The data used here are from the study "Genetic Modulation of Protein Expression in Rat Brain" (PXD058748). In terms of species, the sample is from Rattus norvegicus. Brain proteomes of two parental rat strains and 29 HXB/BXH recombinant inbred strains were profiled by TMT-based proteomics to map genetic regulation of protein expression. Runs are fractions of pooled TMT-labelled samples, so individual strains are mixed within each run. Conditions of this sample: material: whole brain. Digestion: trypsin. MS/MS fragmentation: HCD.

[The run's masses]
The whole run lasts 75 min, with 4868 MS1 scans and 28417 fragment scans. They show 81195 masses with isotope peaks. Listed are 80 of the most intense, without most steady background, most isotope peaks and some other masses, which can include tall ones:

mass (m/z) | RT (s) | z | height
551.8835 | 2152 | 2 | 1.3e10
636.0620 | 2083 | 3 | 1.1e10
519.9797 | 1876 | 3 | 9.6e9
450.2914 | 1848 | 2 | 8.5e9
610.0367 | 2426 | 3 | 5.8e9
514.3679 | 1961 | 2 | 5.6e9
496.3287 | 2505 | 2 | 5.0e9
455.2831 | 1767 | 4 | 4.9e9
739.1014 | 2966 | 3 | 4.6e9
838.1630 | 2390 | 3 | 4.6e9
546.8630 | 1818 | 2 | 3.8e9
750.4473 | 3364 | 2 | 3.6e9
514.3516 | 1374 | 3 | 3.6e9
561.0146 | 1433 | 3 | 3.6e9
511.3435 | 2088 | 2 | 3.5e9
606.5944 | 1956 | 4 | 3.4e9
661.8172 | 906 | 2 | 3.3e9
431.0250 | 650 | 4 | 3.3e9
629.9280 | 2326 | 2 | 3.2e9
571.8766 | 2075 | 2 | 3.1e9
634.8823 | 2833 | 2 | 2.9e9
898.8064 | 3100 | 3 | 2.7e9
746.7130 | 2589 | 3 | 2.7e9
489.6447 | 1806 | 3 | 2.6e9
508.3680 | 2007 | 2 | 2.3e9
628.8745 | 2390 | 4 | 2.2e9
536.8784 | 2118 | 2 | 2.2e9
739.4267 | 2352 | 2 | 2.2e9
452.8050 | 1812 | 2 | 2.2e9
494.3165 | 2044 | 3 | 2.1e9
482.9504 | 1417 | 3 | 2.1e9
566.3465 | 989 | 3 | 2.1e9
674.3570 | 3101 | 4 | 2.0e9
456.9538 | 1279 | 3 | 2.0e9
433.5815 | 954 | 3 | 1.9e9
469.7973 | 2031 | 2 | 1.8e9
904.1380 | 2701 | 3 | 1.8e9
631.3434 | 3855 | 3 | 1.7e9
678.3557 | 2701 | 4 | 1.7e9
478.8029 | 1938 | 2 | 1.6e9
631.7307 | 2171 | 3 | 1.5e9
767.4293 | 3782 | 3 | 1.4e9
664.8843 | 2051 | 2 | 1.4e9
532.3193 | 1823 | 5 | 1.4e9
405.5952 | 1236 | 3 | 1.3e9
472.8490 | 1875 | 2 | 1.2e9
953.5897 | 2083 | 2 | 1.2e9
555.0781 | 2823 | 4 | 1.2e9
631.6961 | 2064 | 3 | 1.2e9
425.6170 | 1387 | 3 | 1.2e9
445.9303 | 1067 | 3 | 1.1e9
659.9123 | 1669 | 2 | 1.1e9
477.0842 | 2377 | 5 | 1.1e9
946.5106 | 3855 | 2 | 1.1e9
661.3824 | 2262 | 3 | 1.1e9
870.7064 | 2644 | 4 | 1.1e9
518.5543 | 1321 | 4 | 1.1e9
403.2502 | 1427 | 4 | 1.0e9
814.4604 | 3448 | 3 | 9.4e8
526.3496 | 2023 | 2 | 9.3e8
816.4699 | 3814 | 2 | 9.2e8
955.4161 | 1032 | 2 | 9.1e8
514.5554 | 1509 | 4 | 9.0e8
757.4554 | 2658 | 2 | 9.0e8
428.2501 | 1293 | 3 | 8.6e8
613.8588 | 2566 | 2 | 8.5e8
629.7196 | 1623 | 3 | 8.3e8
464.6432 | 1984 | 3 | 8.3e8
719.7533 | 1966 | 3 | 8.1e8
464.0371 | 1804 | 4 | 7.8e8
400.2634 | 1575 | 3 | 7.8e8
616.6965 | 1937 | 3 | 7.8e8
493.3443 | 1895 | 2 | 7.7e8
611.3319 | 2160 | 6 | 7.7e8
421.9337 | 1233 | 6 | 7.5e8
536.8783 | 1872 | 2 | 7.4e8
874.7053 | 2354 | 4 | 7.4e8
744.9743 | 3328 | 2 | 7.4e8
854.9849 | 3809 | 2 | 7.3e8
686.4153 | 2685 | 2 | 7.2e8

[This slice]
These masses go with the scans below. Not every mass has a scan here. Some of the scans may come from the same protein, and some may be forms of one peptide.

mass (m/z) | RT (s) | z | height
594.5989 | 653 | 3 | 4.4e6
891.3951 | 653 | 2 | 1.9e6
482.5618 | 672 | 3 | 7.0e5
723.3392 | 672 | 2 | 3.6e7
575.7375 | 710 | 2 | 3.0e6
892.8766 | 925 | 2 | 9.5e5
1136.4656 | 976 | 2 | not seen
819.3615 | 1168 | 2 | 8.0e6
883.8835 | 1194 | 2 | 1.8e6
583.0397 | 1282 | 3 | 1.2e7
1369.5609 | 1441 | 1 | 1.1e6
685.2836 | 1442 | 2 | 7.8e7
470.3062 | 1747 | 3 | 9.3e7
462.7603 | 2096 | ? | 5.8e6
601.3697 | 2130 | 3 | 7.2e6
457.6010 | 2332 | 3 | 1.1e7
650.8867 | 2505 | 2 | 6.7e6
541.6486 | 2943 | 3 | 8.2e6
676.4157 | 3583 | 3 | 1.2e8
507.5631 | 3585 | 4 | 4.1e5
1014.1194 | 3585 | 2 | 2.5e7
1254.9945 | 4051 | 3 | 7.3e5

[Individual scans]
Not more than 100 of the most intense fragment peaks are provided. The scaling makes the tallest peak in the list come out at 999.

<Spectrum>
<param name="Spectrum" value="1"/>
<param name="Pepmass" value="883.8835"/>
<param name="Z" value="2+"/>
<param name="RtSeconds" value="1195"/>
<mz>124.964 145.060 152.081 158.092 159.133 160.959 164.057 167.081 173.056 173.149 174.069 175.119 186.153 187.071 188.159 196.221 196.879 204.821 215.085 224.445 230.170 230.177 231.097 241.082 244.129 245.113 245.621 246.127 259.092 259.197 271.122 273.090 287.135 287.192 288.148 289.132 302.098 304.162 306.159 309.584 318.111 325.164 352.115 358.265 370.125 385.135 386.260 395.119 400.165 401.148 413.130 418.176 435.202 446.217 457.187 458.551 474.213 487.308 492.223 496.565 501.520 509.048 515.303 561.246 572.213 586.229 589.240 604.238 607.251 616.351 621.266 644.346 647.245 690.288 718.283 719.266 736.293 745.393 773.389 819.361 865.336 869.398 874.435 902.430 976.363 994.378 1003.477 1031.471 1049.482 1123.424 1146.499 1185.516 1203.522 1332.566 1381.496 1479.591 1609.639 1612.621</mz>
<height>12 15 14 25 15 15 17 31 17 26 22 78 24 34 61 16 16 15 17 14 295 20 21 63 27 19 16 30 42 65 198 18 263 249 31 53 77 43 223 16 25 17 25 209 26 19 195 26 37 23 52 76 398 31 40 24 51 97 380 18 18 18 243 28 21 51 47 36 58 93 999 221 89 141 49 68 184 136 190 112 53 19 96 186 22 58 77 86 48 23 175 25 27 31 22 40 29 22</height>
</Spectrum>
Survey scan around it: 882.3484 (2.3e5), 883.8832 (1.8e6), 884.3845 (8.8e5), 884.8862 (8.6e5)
Assignments: 304.162 y2; 435.202 y3; 621.266 y5; 736.293 y6; 865.336 y7; 994.378 y8; 1123.424 y9; 1381.496 y11; 287.192 b1; 386.260 b2; 515.303 b3; 644.346 b4; 773.389 b5; 902.430 b6; 1031.471 b7; 1146.499 b8; 1203.522 b9; 1332.566 b10; 287.135 y2-NH3; 418.176 y3-NH3; 604.238 y5-NH3; 718.283 y6-H2O; 719.266 y6-NH3; 976.363 y8-H2O; 1185.516 b9-H2O; 259.197 a1; 358.265 a2; 487.308 a3; 616.351 a4; 745.393 a5; 874.435 a6; 1003.477 a7; 145.060 int(DG-CO); 173.056 int(DG); 187.071 int(GE); 231.097 int(EE-CO); 241.082 int(EE-H2O); 259.092 int(EE); 288.148 int(MR); 302.098 int(EDG); 318.111 int(GEM); 474.213 int(GEMR); 230.170 intact tag
Potential peptides:
* [TMT6plex]-GVEEEEEDGEMRE (0.99)

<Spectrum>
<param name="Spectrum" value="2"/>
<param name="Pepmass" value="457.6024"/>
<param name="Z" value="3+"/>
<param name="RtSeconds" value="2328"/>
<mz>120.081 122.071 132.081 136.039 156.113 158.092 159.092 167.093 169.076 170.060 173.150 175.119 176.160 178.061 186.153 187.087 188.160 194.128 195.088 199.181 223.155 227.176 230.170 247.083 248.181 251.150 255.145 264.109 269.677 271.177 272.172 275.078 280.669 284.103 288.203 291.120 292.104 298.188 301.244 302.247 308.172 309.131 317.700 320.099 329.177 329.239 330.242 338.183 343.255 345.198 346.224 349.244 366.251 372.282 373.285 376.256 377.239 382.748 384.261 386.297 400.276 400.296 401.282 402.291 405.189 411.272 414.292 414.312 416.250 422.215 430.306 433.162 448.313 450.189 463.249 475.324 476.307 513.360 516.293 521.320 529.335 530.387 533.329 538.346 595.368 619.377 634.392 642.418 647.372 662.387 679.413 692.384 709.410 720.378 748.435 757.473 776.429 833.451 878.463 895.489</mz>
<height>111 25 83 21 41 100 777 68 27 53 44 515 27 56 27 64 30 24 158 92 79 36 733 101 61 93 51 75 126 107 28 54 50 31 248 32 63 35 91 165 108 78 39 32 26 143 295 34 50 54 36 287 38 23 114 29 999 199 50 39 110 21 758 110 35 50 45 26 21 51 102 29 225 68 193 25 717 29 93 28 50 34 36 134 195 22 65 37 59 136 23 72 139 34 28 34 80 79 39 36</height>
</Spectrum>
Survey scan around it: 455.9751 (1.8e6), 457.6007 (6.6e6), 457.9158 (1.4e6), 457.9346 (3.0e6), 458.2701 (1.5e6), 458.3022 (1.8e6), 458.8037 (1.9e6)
Assignments: 175.119 y1; 288.203 y2; 538.346 y4; 269.677 y4++; 595.368 y5; 298.188 y5++; 709.410 y6; 895.489 y7; 377.239 b1; 476.307 b2; 662.387 b3; 776.429 b4; 833.451 b5; 158.092 y1-NH3; 271.177 y2-NH3; 384.261 y3-NH3; 521.320 y4-NH3; 692.384 y6-NH3; 878.463 y7-NH3; 349.244 a1; 448.313 a2; 634.392 a3; 748.435 a4; 167.093 int(GH-CO); 195.088 int(GH); 199.181 int(LL-CO); 223.155 int(HL-CO); 227.176 int(LL); 251.150 int(HL); 308.172 int(GHL); 309.131 int(NGH); 422.215 int(NGHL); 120.081 immonium F; 159.092 immonium W; 230.170 intact tag
Potential peptides:
* [TMT6plex]-FVWNGHLLR (0.99)

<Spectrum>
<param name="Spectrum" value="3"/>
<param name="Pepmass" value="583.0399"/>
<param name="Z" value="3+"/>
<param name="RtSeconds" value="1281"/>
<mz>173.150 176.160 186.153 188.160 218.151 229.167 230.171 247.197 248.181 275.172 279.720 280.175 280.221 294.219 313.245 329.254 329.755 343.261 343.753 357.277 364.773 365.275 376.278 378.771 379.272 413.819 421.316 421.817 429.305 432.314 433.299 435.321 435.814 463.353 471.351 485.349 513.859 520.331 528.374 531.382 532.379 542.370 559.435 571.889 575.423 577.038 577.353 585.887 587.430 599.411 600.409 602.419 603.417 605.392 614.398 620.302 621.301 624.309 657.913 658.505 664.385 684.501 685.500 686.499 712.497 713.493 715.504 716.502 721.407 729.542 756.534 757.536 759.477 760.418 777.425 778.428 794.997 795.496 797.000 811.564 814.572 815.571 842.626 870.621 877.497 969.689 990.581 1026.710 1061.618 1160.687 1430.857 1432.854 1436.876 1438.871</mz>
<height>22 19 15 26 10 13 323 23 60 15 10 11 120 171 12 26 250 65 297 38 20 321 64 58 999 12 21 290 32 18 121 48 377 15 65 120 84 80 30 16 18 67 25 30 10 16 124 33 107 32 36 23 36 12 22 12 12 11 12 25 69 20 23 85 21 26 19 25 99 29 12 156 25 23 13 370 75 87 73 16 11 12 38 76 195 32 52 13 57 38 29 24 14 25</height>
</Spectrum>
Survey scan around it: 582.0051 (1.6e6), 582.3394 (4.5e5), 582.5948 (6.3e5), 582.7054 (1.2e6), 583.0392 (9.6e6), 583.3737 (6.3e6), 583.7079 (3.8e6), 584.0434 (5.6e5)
Assignments: 376.278 y1; 433.299 y2; 520.331 y3; 577.353 y4; 664.385 y5; 721.407 y6; 778.428 y7; 877.497 y8; 990.581 y9; 1061.618 y10; 1160.687 y11; 587.430 b1; 294.219 b1++; 686.499 b2; 343.753 b2++; 757.536 b3; 379.272 b3++; 870.621 b4; 435.814 b4++; 969.689 b5; 485.349 b5++; 1026.710 b6; 513.859 b6++; 542.370 b7++; 585.887 b8++; 614.398 b9++; 657.913 b10++; 280.175 y4-H2O++; 760.418 y7-H2O; 605.392 b9-H2O++; 559.435 a1; 658.505 a2; 729.542 a3; 842.626 a4; 577.038 parent-H2O+++; 230.171 intact tag
Potential peptides:
* [TMT6plex]-K[TMT6plex]VAIVGGSGSGK[TMT6plex] (0.99)

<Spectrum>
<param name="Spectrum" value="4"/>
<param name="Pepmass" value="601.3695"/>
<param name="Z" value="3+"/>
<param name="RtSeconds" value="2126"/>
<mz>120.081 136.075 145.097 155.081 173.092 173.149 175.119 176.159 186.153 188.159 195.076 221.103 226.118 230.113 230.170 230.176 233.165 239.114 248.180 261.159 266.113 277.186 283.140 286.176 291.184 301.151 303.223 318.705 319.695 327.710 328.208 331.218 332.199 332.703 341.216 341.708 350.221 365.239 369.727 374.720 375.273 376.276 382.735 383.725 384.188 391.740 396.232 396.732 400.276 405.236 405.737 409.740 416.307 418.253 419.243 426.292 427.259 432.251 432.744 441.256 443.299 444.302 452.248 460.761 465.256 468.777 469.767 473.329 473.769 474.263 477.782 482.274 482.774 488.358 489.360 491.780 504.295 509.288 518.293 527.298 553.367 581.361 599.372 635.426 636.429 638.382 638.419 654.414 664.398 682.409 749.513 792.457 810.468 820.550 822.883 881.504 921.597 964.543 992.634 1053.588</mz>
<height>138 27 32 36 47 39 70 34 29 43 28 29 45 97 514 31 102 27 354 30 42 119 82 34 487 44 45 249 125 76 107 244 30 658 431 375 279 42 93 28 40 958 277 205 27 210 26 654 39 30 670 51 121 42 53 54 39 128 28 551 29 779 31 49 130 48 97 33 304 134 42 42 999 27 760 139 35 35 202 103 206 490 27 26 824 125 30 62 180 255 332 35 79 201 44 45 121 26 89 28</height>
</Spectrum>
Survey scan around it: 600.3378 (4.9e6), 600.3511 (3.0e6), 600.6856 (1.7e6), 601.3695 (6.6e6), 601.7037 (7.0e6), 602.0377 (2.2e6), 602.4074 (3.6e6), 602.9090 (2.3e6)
Assignments: 376.276 y1; 489.360 y2; 636.429 y3; 749.513 y4; 820.550 y5; 921.597 y6; 992.634 y7; 331.218 b1; 444.302 b2; 581.361 b3; 291.184 b3++; 682.409 b4; 341.708 b4++; 810.468 b5; 405.737 b5++; 881.504 b6; 441.256 b6++; 491.780 b7++; 1053.588 b8; 527.298 b8++; 426.292 b2-H2O; 664.398 b4-H2O; 332.703 b4-H2O++; 792.457 b5-H2O; 396.732 b5-H2O++; 432.251 b6-H2O++; 432.744 b6-NH3++; 964.543 b7-H2O; 482.774 b7-H2O++; 518.293 b8-H2O++; 303.223 a1; 416.307 a2; 553.367 a3; 654.414 a4; 145.097 int(AT-CO); 155.081 int(AT-H2O); 173.092 int(AT); 221.103 int(HT-H2O); 230.113 int(TQ); 233.165 int(LF-CO); 239.114 int(HT); 261.159 int(LF); 283.140 int(TQA-H2O); 286.176 int(TAL); 301.151 int(TQA); 332.199 int(ALF); 120.081 immonium F; 230.170 intact tag
Potential peptides:
* [TMT6plex]-TLHTQATALFIK[TMT6plex] (0.99)

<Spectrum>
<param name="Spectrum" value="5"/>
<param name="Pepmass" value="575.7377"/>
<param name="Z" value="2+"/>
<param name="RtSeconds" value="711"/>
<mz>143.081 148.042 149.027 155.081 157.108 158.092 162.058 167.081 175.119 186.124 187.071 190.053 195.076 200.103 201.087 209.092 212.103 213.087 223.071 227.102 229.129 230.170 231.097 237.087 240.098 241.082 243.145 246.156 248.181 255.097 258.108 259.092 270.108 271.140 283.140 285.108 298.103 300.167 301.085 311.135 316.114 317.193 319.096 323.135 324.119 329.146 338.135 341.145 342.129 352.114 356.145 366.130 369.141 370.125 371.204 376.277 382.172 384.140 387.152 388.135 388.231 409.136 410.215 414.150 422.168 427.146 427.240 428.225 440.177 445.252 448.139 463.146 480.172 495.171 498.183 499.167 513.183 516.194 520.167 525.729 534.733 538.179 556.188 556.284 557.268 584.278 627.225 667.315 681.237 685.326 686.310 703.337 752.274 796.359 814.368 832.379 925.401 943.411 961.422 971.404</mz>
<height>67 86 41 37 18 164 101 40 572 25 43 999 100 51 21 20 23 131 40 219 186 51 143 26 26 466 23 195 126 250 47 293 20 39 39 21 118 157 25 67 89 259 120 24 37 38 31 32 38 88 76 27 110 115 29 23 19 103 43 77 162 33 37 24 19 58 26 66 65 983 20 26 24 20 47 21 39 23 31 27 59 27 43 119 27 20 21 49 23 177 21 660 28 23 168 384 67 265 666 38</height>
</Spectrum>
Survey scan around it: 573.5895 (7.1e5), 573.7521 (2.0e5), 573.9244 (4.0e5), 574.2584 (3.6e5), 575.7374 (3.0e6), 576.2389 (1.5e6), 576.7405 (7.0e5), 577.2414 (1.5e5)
Assignments: 175.119 y1; 246.156 y2; 317.193 y3; 388.231 y4; 445.252 y5; 703.337 y7; 832.379 y8; 961.422 y9; 190.053 b1; 319.096 b2; 448.139 b3; 157.108 y1-H2O; 158.092 y1-NH3; 229.129 y2-NH3; 300.167 y3-NH3; 371.204 y4-NH3; 428.225 y5-NH3; 556.284 y6-H2O; 557.268 y6-NH3; 685.326 y7-H2O; 686.310 y7-NH3; 814.368 y8-H2O; 943.411 y9-H2O; 255.097 b2-CH4SO; 301.085 b2-H2O; 384.140 b3-CH4SO; 513.183 b4-CH4SO; 162.058 a1; 143.081 int(AA); 187.071 int(EG); 200.103 int(GAA); 231.097 int(EE-CO); 240.098 int(EGA-H2O); 241.082 int(EE-H2O); 258.108 int(EGA); 259.092 int(EE); 271.140 int(GAAA); 298.103 int(EEG-H2O); 316.114 int(EEG); 329.146 int(EGAA); 370.125 int(EEE-H2O); 387.152 int(EEGA); 388.135 int(EEE)
Potential peptides:
* [Acetyl]-M[Oxidation]EEEEGAAAR (0.99)

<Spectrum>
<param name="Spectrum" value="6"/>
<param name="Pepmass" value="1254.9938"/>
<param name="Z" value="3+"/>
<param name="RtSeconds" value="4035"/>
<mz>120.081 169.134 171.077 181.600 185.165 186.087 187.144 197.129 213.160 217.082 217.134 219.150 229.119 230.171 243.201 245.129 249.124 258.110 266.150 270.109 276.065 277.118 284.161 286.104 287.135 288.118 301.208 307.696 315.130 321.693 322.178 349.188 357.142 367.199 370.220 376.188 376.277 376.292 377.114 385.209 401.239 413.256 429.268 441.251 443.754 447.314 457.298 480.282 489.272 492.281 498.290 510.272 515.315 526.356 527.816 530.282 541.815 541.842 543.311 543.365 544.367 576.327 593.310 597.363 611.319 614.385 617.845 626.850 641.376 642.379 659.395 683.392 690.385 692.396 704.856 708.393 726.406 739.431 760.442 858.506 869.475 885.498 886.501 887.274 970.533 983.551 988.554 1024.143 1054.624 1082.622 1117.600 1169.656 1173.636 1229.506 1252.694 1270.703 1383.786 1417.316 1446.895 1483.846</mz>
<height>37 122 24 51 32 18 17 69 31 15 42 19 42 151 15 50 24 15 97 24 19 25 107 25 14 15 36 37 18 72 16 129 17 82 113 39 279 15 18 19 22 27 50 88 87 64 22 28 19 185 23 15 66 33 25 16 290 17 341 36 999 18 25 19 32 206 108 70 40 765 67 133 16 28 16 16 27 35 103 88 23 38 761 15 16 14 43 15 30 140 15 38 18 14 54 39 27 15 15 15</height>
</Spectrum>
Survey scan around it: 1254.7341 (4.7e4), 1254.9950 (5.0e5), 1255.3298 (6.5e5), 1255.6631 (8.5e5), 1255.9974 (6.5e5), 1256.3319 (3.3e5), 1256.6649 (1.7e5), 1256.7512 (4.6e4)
Assignments: 376.277 y1; 447.314 y2; 544.367 y3; 659.395 y4; 760.442 y5; 988.554 y7; 1173.636 y9; 301.208 b1; 429.268 b2; 543.311 b3; 642.379 b4; 739.431 b5; 886.501 b6; 983.551 b7; 1082.622 b8; 1169.656 b9; 1270.703 b10; 1383.786 b11; 526.356 y3-H2O; 869.475 b6-NH3; 1252.694 b10-H2O; 515.315 a3; 614.385 a4; 858.506 a6; 1054.624 a8; 169.134 int(VP-CO); 185.165 int(LV-CO); 186.087 int(GQ); 197.129 int(VP); 213.160 int(LV); 217.082 int(TD); 217.134 int(PF-CO); 229.119 int(VE); 245.129 int(PF); 249.124 int(EF-CO); 258.110 int(QE); 266.150 int(PVS-H2O); 270.109 int(ATD-H2O); 276.065 int(DC[Carbamidomethyl]); 277.118 int(EF); 284.161 int(PVS); 287.135 int(TGQ); 288.118 int(ATD); 315.130 int(GQE); 376.188 int(VEF); 377.114 int(TDC[Carbamidomethyl]); 385.209 int(PVST); 401.239 int(VSTL); 441.251 int(VPFP); 489.272 int(LVEF); 498.290 int(PVSTL); 597.363 int(PVSTLV); 120.081 immonium F; 230.171 intact tag
Potential peptides:
* [TMT6plex]-AQNVPFPVSTLVEFVIAATDC[Carbamidomethyl]TGQEVTDPAK[TMT6plex] (0.99)

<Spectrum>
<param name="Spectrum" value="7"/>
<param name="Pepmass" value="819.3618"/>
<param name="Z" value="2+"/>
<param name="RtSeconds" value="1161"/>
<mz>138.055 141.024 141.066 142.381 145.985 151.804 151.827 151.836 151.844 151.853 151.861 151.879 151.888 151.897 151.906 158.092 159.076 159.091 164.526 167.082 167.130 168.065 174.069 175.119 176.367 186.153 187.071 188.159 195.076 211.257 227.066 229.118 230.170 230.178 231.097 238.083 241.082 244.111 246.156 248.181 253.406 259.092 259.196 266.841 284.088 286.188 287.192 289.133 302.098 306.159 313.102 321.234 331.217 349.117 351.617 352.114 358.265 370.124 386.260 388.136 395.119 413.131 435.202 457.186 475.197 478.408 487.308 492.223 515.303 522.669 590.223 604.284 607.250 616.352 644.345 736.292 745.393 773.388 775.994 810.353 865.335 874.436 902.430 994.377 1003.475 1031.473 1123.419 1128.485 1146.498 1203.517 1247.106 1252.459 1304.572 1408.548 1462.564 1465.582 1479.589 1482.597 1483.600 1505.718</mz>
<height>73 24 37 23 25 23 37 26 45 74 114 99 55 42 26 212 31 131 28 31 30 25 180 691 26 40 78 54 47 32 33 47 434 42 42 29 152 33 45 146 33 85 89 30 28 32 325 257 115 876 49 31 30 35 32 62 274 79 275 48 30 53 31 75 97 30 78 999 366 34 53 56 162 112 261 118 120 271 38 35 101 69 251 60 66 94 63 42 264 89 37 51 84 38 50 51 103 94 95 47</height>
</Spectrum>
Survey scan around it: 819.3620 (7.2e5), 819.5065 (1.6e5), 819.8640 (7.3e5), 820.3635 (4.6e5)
Relative to scan 1, this peptide measures about 129.04 Da lighter. The peaks in common include scan 1's b2, b3, b4, b5, b6, b7, b8 and b9. Shifted by that mass: that scan's y2 to 175.119 (y1 here), y3 to 306.159 (y2 here), y5 to 492.223 (y4 here), y6 to 607.250 (y5 here), y7 to 736.292 (y6 here).
Assignments: 175.119 y1; 306.159 y2; 435.202 y3; 492.223 y4; 607.250 y5; 736.292 y6; 865.335 y7; 994.377 y8; 1123.419 y9; 1252.459 y10; 287.192 b1; 386.260 b2; 515.303 b3; 644.345 b4; 773.388 b5; 902.430 b6; 1031.473 b7; 1146.498 b8; 1203.517 b9; 158.092 y1-NH3; 289.133 y2-NH3; 475.197 y4-NH3; 590.223 y5-NH3; 1128.485 b8-H2O; 259.196 a1; 358.265 a2; 487.308 a3; 616.352 a4; 745.393 a5; 874.436 a6; 1003.475 a7; 810.353 parent-H2O++; 159.076 int(GE-CO); 187.071 int(GE); 229.118 int(VE); 231.097 int(EE-CO); 241.082 int(EE-H2O); 259.092 int(EE); 284.088 int(EDG-H2O); 302.098 int(EDG); 370.124 int(EEE-H2O); 388.136 int(EEE); 230.170 intact tag
Potential peptides:
* [TMT6plex]-GVEEEEEDGEMR (0.99)

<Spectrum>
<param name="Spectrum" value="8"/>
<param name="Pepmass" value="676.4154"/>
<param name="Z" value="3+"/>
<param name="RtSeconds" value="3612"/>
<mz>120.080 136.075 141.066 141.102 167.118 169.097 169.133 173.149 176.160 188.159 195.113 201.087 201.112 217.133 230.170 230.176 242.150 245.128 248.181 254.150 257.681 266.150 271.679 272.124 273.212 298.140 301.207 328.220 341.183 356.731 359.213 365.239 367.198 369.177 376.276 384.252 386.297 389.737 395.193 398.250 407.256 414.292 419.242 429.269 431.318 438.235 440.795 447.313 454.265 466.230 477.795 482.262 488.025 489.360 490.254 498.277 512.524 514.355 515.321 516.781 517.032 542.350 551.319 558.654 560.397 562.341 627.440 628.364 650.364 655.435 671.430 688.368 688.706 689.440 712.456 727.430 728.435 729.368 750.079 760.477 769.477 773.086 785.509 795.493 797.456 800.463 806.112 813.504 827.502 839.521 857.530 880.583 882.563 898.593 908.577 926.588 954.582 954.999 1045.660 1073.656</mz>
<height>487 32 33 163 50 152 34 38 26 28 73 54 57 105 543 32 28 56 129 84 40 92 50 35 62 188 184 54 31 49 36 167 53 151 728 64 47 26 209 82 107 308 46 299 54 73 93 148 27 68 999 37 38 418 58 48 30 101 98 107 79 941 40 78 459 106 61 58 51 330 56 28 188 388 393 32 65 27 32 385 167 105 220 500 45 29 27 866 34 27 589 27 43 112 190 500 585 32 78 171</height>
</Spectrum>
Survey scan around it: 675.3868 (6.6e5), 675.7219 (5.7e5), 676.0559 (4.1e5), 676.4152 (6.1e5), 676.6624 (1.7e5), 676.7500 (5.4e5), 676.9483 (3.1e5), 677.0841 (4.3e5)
Assignments: 376.276 y1; 489.360 y2; 560.397 y3; 689.440 y4; 760.477 y5; 857.530 y6; 429.269 y6++; 954.582 y7; 477.795 y7++; 301.207 b1; 414.292 b2; 542.350 b3; 655.435 b4; 712.456 b5; 813.504 b6; 926.588 b7; 1073.656 b8; 671.430 y4-H2O; 839.521 y6-H2O; 795.493 b6-H2O; 908.577 b7-H2O; 273.212 a1; 386.297 a2; 514.355 a3; 627.440 a4; 785.509 a6; 898.593 a7; 1045.660 a8; 141.102 int(PA-CO); 167.118 int(PP-CO); 169.097 int(PA); 195.113 int(PP); 201.087 int(AE); 217.133 int(FP-CO); 242.150 int(LQ); 245.128 int(FP); 266.150 int(PPA); 272.124 int(AEA); 298.140 int(PAE); 369.177 int(PAEA); 395.193 int(PPAE); 466.230 int(PPAEA); 482.262 int(PAEAL); 120.080 immonium F; 230.170 intact tag
Potential peptides:
* [TMT6plex]-ALQLGTLFPPAEALK[TMT6plex] (0.99)

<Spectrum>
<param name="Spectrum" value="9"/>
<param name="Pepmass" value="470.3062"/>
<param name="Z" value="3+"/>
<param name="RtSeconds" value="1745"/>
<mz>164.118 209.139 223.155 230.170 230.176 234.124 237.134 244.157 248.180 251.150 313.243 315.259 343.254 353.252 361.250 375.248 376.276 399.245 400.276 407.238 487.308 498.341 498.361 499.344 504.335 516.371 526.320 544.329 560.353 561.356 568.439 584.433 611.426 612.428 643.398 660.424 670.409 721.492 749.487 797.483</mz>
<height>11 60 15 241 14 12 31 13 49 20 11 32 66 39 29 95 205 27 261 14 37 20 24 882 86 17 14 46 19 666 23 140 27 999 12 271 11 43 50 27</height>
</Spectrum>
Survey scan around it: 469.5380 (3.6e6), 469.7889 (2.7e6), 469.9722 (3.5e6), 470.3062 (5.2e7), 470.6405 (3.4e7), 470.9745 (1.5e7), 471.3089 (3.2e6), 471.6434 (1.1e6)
Assignments: 376.276 y1; 504.335 y2; 561.356 y3; 660.424 y4; 797.483 y5; 399.245 y5++; 343.254 b1; 400.276 b2; 499.344 b3; 612.428 b4; 749.487 b5; 375.248 b5++; 487.308 y2-NH3; 244.157 y2-NH3++; 544.329 y3-NH3; 643.398 y4-NH3; 315.259 a1; 584.433 a4; 721.492 a5; 209.139 int(HV-CO); 223.155 int(LH-CO); 237.134 int(HV); 251.150 int(LH); 407.238 int(GVLH); 230.170 intact tag
Potential peptides:
* [TMT6plex]-LGVLHVGQK[TMT6plex] (0.99)

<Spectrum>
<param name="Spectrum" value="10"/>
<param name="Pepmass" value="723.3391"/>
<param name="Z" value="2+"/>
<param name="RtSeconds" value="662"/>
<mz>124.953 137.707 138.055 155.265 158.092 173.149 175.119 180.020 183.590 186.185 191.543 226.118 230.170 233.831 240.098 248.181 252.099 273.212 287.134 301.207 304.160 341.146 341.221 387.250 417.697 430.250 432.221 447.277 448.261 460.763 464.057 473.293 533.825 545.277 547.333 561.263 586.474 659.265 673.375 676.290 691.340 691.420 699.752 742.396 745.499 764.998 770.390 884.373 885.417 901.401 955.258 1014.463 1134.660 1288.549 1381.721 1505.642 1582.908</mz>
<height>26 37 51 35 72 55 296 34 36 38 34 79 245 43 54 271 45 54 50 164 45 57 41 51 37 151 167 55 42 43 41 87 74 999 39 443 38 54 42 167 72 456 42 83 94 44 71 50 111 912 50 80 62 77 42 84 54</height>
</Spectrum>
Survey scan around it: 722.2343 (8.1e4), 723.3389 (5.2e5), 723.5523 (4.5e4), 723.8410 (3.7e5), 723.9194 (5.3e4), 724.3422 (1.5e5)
Assignments: 175.119 y1; 304.160 y2; 432.221 y3; 561.263 y4; 676.290 y5; 901.401 y7; 301.207 b1; 430.250 b2; 545.277 b3; 770.390 b5; 885.417 b6; 1014.463 b7; 158.092 y1-NH3; 287.134 y2-NH3; 659.265 y5-NH3; 884.373 y7-NH3; 273.212 a1; 742.396 a5; 226.118 int(PQ); 341.146 int(DPQ); 230.170 intact tag
Potential peptides:
* [TMT6plex]-AEDPQDEQER (0.99)

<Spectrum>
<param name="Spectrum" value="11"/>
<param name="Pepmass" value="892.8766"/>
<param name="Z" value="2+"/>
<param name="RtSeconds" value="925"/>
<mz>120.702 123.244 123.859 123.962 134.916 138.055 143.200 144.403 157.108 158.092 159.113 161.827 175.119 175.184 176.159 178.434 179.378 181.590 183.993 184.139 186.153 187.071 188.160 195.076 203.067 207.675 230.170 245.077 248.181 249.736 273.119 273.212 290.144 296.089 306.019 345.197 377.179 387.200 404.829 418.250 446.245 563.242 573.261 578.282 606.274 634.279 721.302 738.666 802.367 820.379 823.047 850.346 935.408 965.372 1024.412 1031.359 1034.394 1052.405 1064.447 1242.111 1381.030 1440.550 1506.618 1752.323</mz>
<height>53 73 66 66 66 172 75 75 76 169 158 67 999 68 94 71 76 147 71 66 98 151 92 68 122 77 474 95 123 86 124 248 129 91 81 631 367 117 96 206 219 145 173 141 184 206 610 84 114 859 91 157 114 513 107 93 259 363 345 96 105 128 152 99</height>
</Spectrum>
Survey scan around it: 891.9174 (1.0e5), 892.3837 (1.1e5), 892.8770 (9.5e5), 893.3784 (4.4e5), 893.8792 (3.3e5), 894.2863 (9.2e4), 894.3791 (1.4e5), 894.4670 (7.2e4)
Assignments: 175.119 y1; 290.144 y2; 377.179 y3; 563.242 y5; 634.279 y6; 820.379 y8; 935.408 y9; 1064.447 y10; 1440.550 y13; 345.197 b1; 446.245 b2; 606.274 b3; 721.302 b4; 850.346 b5; 965.372 b6; 1052.405 b7; 157.108 y1-H2O; 158.092 y1-NH3; 273.119 y2-NH3; 802.367 y8-H2O; 1034.394 b7-H2O; 418.250 a2; 578.282 a3; 1024.412 a7; 187.071 int(GE); 203.067 int(DS); 245.077 int(DE); 230.170 intact tag
Potential peptides:
* [TMT6plex]-DTC[Carbamidomethyl]DEDSVAGESDR (0.99)

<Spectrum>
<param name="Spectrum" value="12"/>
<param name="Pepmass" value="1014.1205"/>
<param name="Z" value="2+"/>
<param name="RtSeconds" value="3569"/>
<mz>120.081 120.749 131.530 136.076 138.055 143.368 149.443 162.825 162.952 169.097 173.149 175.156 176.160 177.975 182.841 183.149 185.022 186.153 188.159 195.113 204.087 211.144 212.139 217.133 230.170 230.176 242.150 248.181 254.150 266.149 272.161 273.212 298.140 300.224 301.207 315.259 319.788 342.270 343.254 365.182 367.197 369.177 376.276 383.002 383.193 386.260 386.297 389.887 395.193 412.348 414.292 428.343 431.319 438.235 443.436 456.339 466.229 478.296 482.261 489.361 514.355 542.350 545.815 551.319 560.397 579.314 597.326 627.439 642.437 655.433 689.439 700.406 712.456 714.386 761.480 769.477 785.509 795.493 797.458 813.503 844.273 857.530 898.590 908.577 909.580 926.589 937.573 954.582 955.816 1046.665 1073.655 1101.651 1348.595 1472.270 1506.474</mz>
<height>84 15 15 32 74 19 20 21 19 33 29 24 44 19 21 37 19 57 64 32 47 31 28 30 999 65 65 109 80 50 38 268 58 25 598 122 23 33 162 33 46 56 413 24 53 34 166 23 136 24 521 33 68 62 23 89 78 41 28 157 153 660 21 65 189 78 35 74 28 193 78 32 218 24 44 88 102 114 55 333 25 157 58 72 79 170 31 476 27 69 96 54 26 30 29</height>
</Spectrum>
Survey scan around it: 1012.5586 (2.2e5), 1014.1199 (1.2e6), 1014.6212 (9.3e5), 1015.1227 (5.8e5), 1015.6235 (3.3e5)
Same neutral mass as scan 8, in a different charge state. Recurring here: scan 8's b7, b8, y1, y2, y3, y4, y6 and y7.
Assignments: 376.276 y1; 489.361 y2; 560.397 y3; 689.439 y4; 857.530 y6; 954.582 y7; 1101.651 y8; 301.207 b1; 414.292 b2; 542.350 b3; 655.433 b4; 712.456 b5; 813.503 b6; 926.589 b7; 1073.655 b8; 795.493 b6-H2O; 908.577 b7-H2O; 273.212 a1; 386.297 a2; 514.355 a3; 627.439 a4; 785.509 a6; 898.590 a7; 169.097 int(PA); 195.113 int(PP); 242.150 int(LQ); 254.150 int(LGT-H2O); 266.149 int(PPA); 272.161 int(LGT); 298.140 int(PAE); 369.177 int(PAEA); 395.193 int(PPAE); 466.229 int(PPAEA); 482.261 int(PAEAL); 579.314 int(PPAEAL); 120.081 immonium F; 230.170 intact tag; 909.580 b7-H2O iso1
Potential peptides:
* [TMT6plex]-ALQLGTLFPPAEALK[TMT6plex] (0.99)

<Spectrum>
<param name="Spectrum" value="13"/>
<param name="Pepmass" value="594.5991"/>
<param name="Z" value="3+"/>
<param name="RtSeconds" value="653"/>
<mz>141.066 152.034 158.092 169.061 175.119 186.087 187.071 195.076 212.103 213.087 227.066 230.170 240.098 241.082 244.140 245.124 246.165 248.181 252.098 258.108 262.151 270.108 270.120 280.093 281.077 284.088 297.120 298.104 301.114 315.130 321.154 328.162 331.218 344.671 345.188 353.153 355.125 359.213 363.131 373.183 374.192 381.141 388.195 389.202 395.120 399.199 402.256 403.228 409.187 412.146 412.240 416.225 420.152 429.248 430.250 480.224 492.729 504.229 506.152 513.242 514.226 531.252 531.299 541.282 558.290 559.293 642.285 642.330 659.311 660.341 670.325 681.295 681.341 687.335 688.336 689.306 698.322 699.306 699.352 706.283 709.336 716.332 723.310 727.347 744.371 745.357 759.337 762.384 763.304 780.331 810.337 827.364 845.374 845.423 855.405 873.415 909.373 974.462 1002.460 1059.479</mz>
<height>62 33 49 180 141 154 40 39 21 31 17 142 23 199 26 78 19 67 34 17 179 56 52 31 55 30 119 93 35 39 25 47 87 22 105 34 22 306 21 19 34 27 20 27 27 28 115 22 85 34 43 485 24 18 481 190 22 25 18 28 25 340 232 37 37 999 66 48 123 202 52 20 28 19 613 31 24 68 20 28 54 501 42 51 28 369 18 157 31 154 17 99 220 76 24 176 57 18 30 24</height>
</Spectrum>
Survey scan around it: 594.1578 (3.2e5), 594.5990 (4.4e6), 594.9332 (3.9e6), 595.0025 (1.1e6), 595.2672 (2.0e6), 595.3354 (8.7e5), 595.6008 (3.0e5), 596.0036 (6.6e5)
Assignments: 175.119 y1; 262.151 y2; 409.187 y3; 480.224 y4; 723.310 y6; 780.331 y7; 909.373 y8; 359.213 b1; 430.250 b2; 559.293 b3; 688.336 b4; 745.357 b5; 873.415 b6; 1002.460 b7; 1059.479 b8; 158.092 y1-NH3; 244.140 y2-H2O; 245.124 y2-NH3; 345.188 y3-CH4SO; 416.225 y4-CH4SO; 531.252 y5-CH4SO; 659.311 y6-CH4SO; 706.283 y6-NH3; 353.153 y6-H2O++; 716.332 y7-CH4SO; 763.304 y7-NH3; 845.374 y8-CH4SO; 412.240 b2-H2O; 541.282 b3-H2O; 670.325 b4-H2O; 727.347 b5-H2O; 855.405 b6-H2O; 331.218 a1; 402.256 a2; 531.299 a3; 660.341 a4; 845.423 a6; 974.462 a7; 169.061 int(EG-H2O); 186.087 int(GQ); 187.071 int(EG); 240.098 int(QE-H2O); 258.108 int(QE); 297.120 int(EGQ-H2O); 301.114 int(GQD); 315.130 int(EGQ); 230.170 intact tag
Potential peptides:
* [TMT6plex]-EAEEGQEGQDAM[Oxidation]SR (0.99)

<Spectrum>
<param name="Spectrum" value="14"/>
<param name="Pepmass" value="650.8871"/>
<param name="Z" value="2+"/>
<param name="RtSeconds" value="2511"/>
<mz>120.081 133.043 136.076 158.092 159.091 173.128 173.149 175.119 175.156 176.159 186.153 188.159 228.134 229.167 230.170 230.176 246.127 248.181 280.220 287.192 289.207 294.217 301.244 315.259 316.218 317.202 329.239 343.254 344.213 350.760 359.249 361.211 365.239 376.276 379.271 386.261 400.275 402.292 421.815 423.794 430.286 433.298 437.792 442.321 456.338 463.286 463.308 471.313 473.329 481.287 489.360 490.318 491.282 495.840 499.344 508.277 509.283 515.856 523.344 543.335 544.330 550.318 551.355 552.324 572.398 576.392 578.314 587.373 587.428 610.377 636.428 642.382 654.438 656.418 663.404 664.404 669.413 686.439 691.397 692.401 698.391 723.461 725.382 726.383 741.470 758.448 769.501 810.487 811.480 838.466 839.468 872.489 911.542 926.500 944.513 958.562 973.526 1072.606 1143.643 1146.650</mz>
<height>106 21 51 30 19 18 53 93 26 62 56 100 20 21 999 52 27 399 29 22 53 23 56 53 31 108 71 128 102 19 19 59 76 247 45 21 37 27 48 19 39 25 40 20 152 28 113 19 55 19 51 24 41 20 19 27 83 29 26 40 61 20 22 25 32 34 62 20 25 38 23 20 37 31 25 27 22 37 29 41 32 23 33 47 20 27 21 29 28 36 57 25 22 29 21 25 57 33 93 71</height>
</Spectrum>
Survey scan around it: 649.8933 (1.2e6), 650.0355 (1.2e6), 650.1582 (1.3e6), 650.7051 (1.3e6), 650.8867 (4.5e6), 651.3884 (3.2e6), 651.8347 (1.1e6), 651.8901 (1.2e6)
Assignments: 376.276 y1; 463.308 y2; 576.392 y3; 723.461 y4; 810.487 y5; 344.213 b1; 491.282 b2; 578.314 b3; 725.382 b4; 838.466 b5; 359.249 y1-NH3; 316.218 a1; 463.286 a2; 550.318 a3; 120.081 immonium F; 230.170 intact tag
Potential peptides:
* [TMT6plex]-NFSFLSK[TMT6plex] (0.98)

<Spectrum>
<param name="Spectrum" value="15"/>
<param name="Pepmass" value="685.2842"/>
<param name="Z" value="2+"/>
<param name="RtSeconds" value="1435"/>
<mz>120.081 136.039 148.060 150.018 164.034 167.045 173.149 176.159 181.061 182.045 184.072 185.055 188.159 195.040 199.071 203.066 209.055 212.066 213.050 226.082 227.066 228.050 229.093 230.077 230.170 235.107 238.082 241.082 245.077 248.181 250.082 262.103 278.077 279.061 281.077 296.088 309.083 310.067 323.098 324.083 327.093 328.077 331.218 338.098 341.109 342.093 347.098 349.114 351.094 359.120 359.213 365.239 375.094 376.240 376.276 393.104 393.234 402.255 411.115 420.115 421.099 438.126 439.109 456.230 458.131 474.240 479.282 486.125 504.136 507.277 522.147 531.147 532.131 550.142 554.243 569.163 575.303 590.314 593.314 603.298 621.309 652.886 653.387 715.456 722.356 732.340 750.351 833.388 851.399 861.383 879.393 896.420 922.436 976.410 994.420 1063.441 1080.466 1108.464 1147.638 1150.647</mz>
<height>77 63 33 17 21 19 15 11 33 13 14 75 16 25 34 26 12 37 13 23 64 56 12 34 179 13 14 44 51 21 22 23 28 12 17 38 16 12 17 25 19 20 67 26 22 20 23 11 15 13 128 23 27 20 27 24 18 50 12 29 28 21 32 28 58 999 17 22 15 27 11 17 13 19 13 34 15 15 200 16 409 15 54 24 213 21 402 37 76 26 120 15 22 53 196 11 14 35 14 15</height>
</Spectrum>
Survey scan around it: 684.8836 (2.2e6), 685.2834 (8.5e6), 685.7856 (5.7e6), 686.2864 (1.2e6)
Assignments: 148.060 y1; 262.103 y2; 359.213 b1; 474.240 b2; 621.309 b3; 750.351 b4; 879.393 b5; 994.420 b6; 1108.464 b7; 245.077 y2-NH3; 359.120 y3-NH3; 456.230 b2-H2O; 603.298 b3-H2O; 732.340 b4-H2O; 861.383 b5-H2O; 976.410 b6-H2O; 331.218 a1; 593.314 a3; 722.356 a4; 851.399 a5; 1080.466 a7; 229.093 int(NN); 230.077 int(DN); 120.081 immonium F; 230.170 intact tag
Potential peptides:
* [TMT6plex]-EDFEEDNNE (0.99)

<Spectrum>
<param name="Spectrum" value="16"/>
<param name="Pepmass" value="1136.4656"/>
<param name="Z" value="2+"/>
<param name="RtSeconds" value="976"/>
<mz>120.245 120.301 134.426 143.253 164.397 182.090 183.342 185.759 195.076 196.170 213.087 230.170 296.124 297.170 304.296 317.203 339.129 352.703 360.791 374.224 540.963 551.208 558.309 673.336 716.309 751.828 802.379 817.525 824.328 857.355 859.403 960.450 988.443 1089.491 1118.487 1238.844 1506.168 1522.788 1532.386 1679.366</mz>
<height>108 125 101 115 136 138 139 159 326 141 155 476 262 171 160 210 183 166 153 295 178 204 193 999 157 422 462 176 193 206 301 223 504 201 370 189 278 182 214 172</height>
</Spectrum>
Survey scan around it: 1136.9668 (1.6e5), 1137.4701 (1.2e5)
Assignments: 317.203 b1; 374.224 b2; 558.309 b4; 673.336 b5; 802.379 b6; 859.403 b7; 988.443 b8; 960.450 a8; 230.170 intact tag
Potential peptides:
* [TMT6plex]-SGPSDEGEEEM[Oxidation]EDGTVTNGS (0.90)

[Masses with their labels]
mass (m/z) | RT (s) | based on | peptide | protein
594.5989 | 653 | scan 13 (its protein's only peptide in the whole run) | [TMT6plex]-EAEEGQEGQDAM[Oxidation]SR | Unc13a (rests on one peptide)
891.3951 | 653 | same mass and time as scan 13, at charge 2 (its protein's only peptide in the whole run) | [TMT6plex]-EAEEGQEGQDAM[Oxidation]SR | Unc13a (rests on one peptide)
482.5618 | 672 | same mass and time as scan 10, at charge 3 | [TMT6plex]-AEDPQDEQER | Ank2
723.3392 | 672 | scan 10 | [TMT6plex]-AEDPQDEQER | Ank2
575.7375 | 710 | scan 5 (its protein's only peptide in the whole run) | [Acetyl]-M[Oxidation]EEEEGAAAR | Map3k10 (rests on one peptide)
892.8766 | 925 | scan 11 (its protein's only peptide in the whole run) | [TMT6plex]-DTC[Carbamidomethyl]DEDSVAGESDR | Bcl11a (rests on one peptide)
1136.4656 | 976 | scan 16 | [TMT6plex]-SGPSDEGEEEM[Oxidation]EDGTVTNGS | Snrpa1
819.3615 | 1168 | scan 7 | [TMT6plex]-GVEEEEEDGEMR | Snrpf
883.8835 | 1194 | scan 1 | [TMT6plex]-GVEEEEEDGEMRE | Snrpf
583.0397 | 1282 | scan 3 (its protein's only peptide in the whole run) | [TMT6plex]-K[TMT6plex]VAIVGGSGSGK[TMT6plex] | Abcb7 (rests on one peptide)
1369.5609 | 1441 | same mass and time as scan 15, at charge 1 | [TMT6plex]-EDFEEDNNE | Ank2
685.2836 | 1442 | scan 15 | [TMT6plex]-EDFEEDNNE | Ank2
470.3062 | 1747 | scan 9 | [TMT6plex]-LGVLHVGQK[TMT6plex] | Sacm1l
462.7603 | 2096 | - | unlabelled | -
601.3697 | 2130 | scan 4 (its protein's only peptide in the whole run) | [TMT6plex]-TLHTQATALFIK[TMT6plex] | Them4 (rests on one peptide)
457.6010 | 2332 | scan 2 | [TMT6plex]-FVWNGHLLR | Sacm1l
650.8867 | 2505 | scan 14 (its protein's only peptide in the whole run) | [TMT6plex]-NFSFLSK[TMT6plex] | Chd8 (rests on one peptide)
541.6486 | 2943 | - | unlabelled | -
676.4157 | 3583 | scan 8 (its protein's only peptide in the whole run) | [TMT6plex]-ALQLGTLFPPAEALK[TMT6plex] | Eci1 (rests on one peptide)
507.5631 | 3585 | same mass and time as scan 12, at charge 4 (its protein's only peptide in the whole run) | [TMT6plex]-ALQLGTLFPPAEALK[TMT6plex] | Eci1 (rests on one peptide)
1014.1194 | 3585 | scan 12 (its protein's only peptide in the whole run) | [TMT6plex]-ALQLGTLFPPAEALK[TMT6plex] | Eci1 (rests on one peptide)
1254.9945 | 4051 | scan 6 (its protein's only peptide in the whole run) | [TMT6plex]-AQNVPFPVSTLVEFVIAATDC[Carbamidomethyl]TGQEVTDPAK[TMT6plex] | Ahsg (rests on one peptide)

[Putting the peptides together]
- Scans 1 and 7: 2 peptides of Small nuclear ribonucleoprotein F (Snrpf, A6IFZ1). These scans cover residues 74-86 of its 86 residues.
- Scans 2 and 9: 2 peptides of Phosphatidylinositol-3-phosphatase SAC1 (Sacm1l, Q9ES21). These scans cover residues 166-174 and 415-423 of its 587 residues.
- Scans 10 and 15: 2 peptides of Ankyrin 2 (Ank2, A0A0G2KAS9). These scans cover residues 3566-3575 and 4005-4013 of its 4013 residues.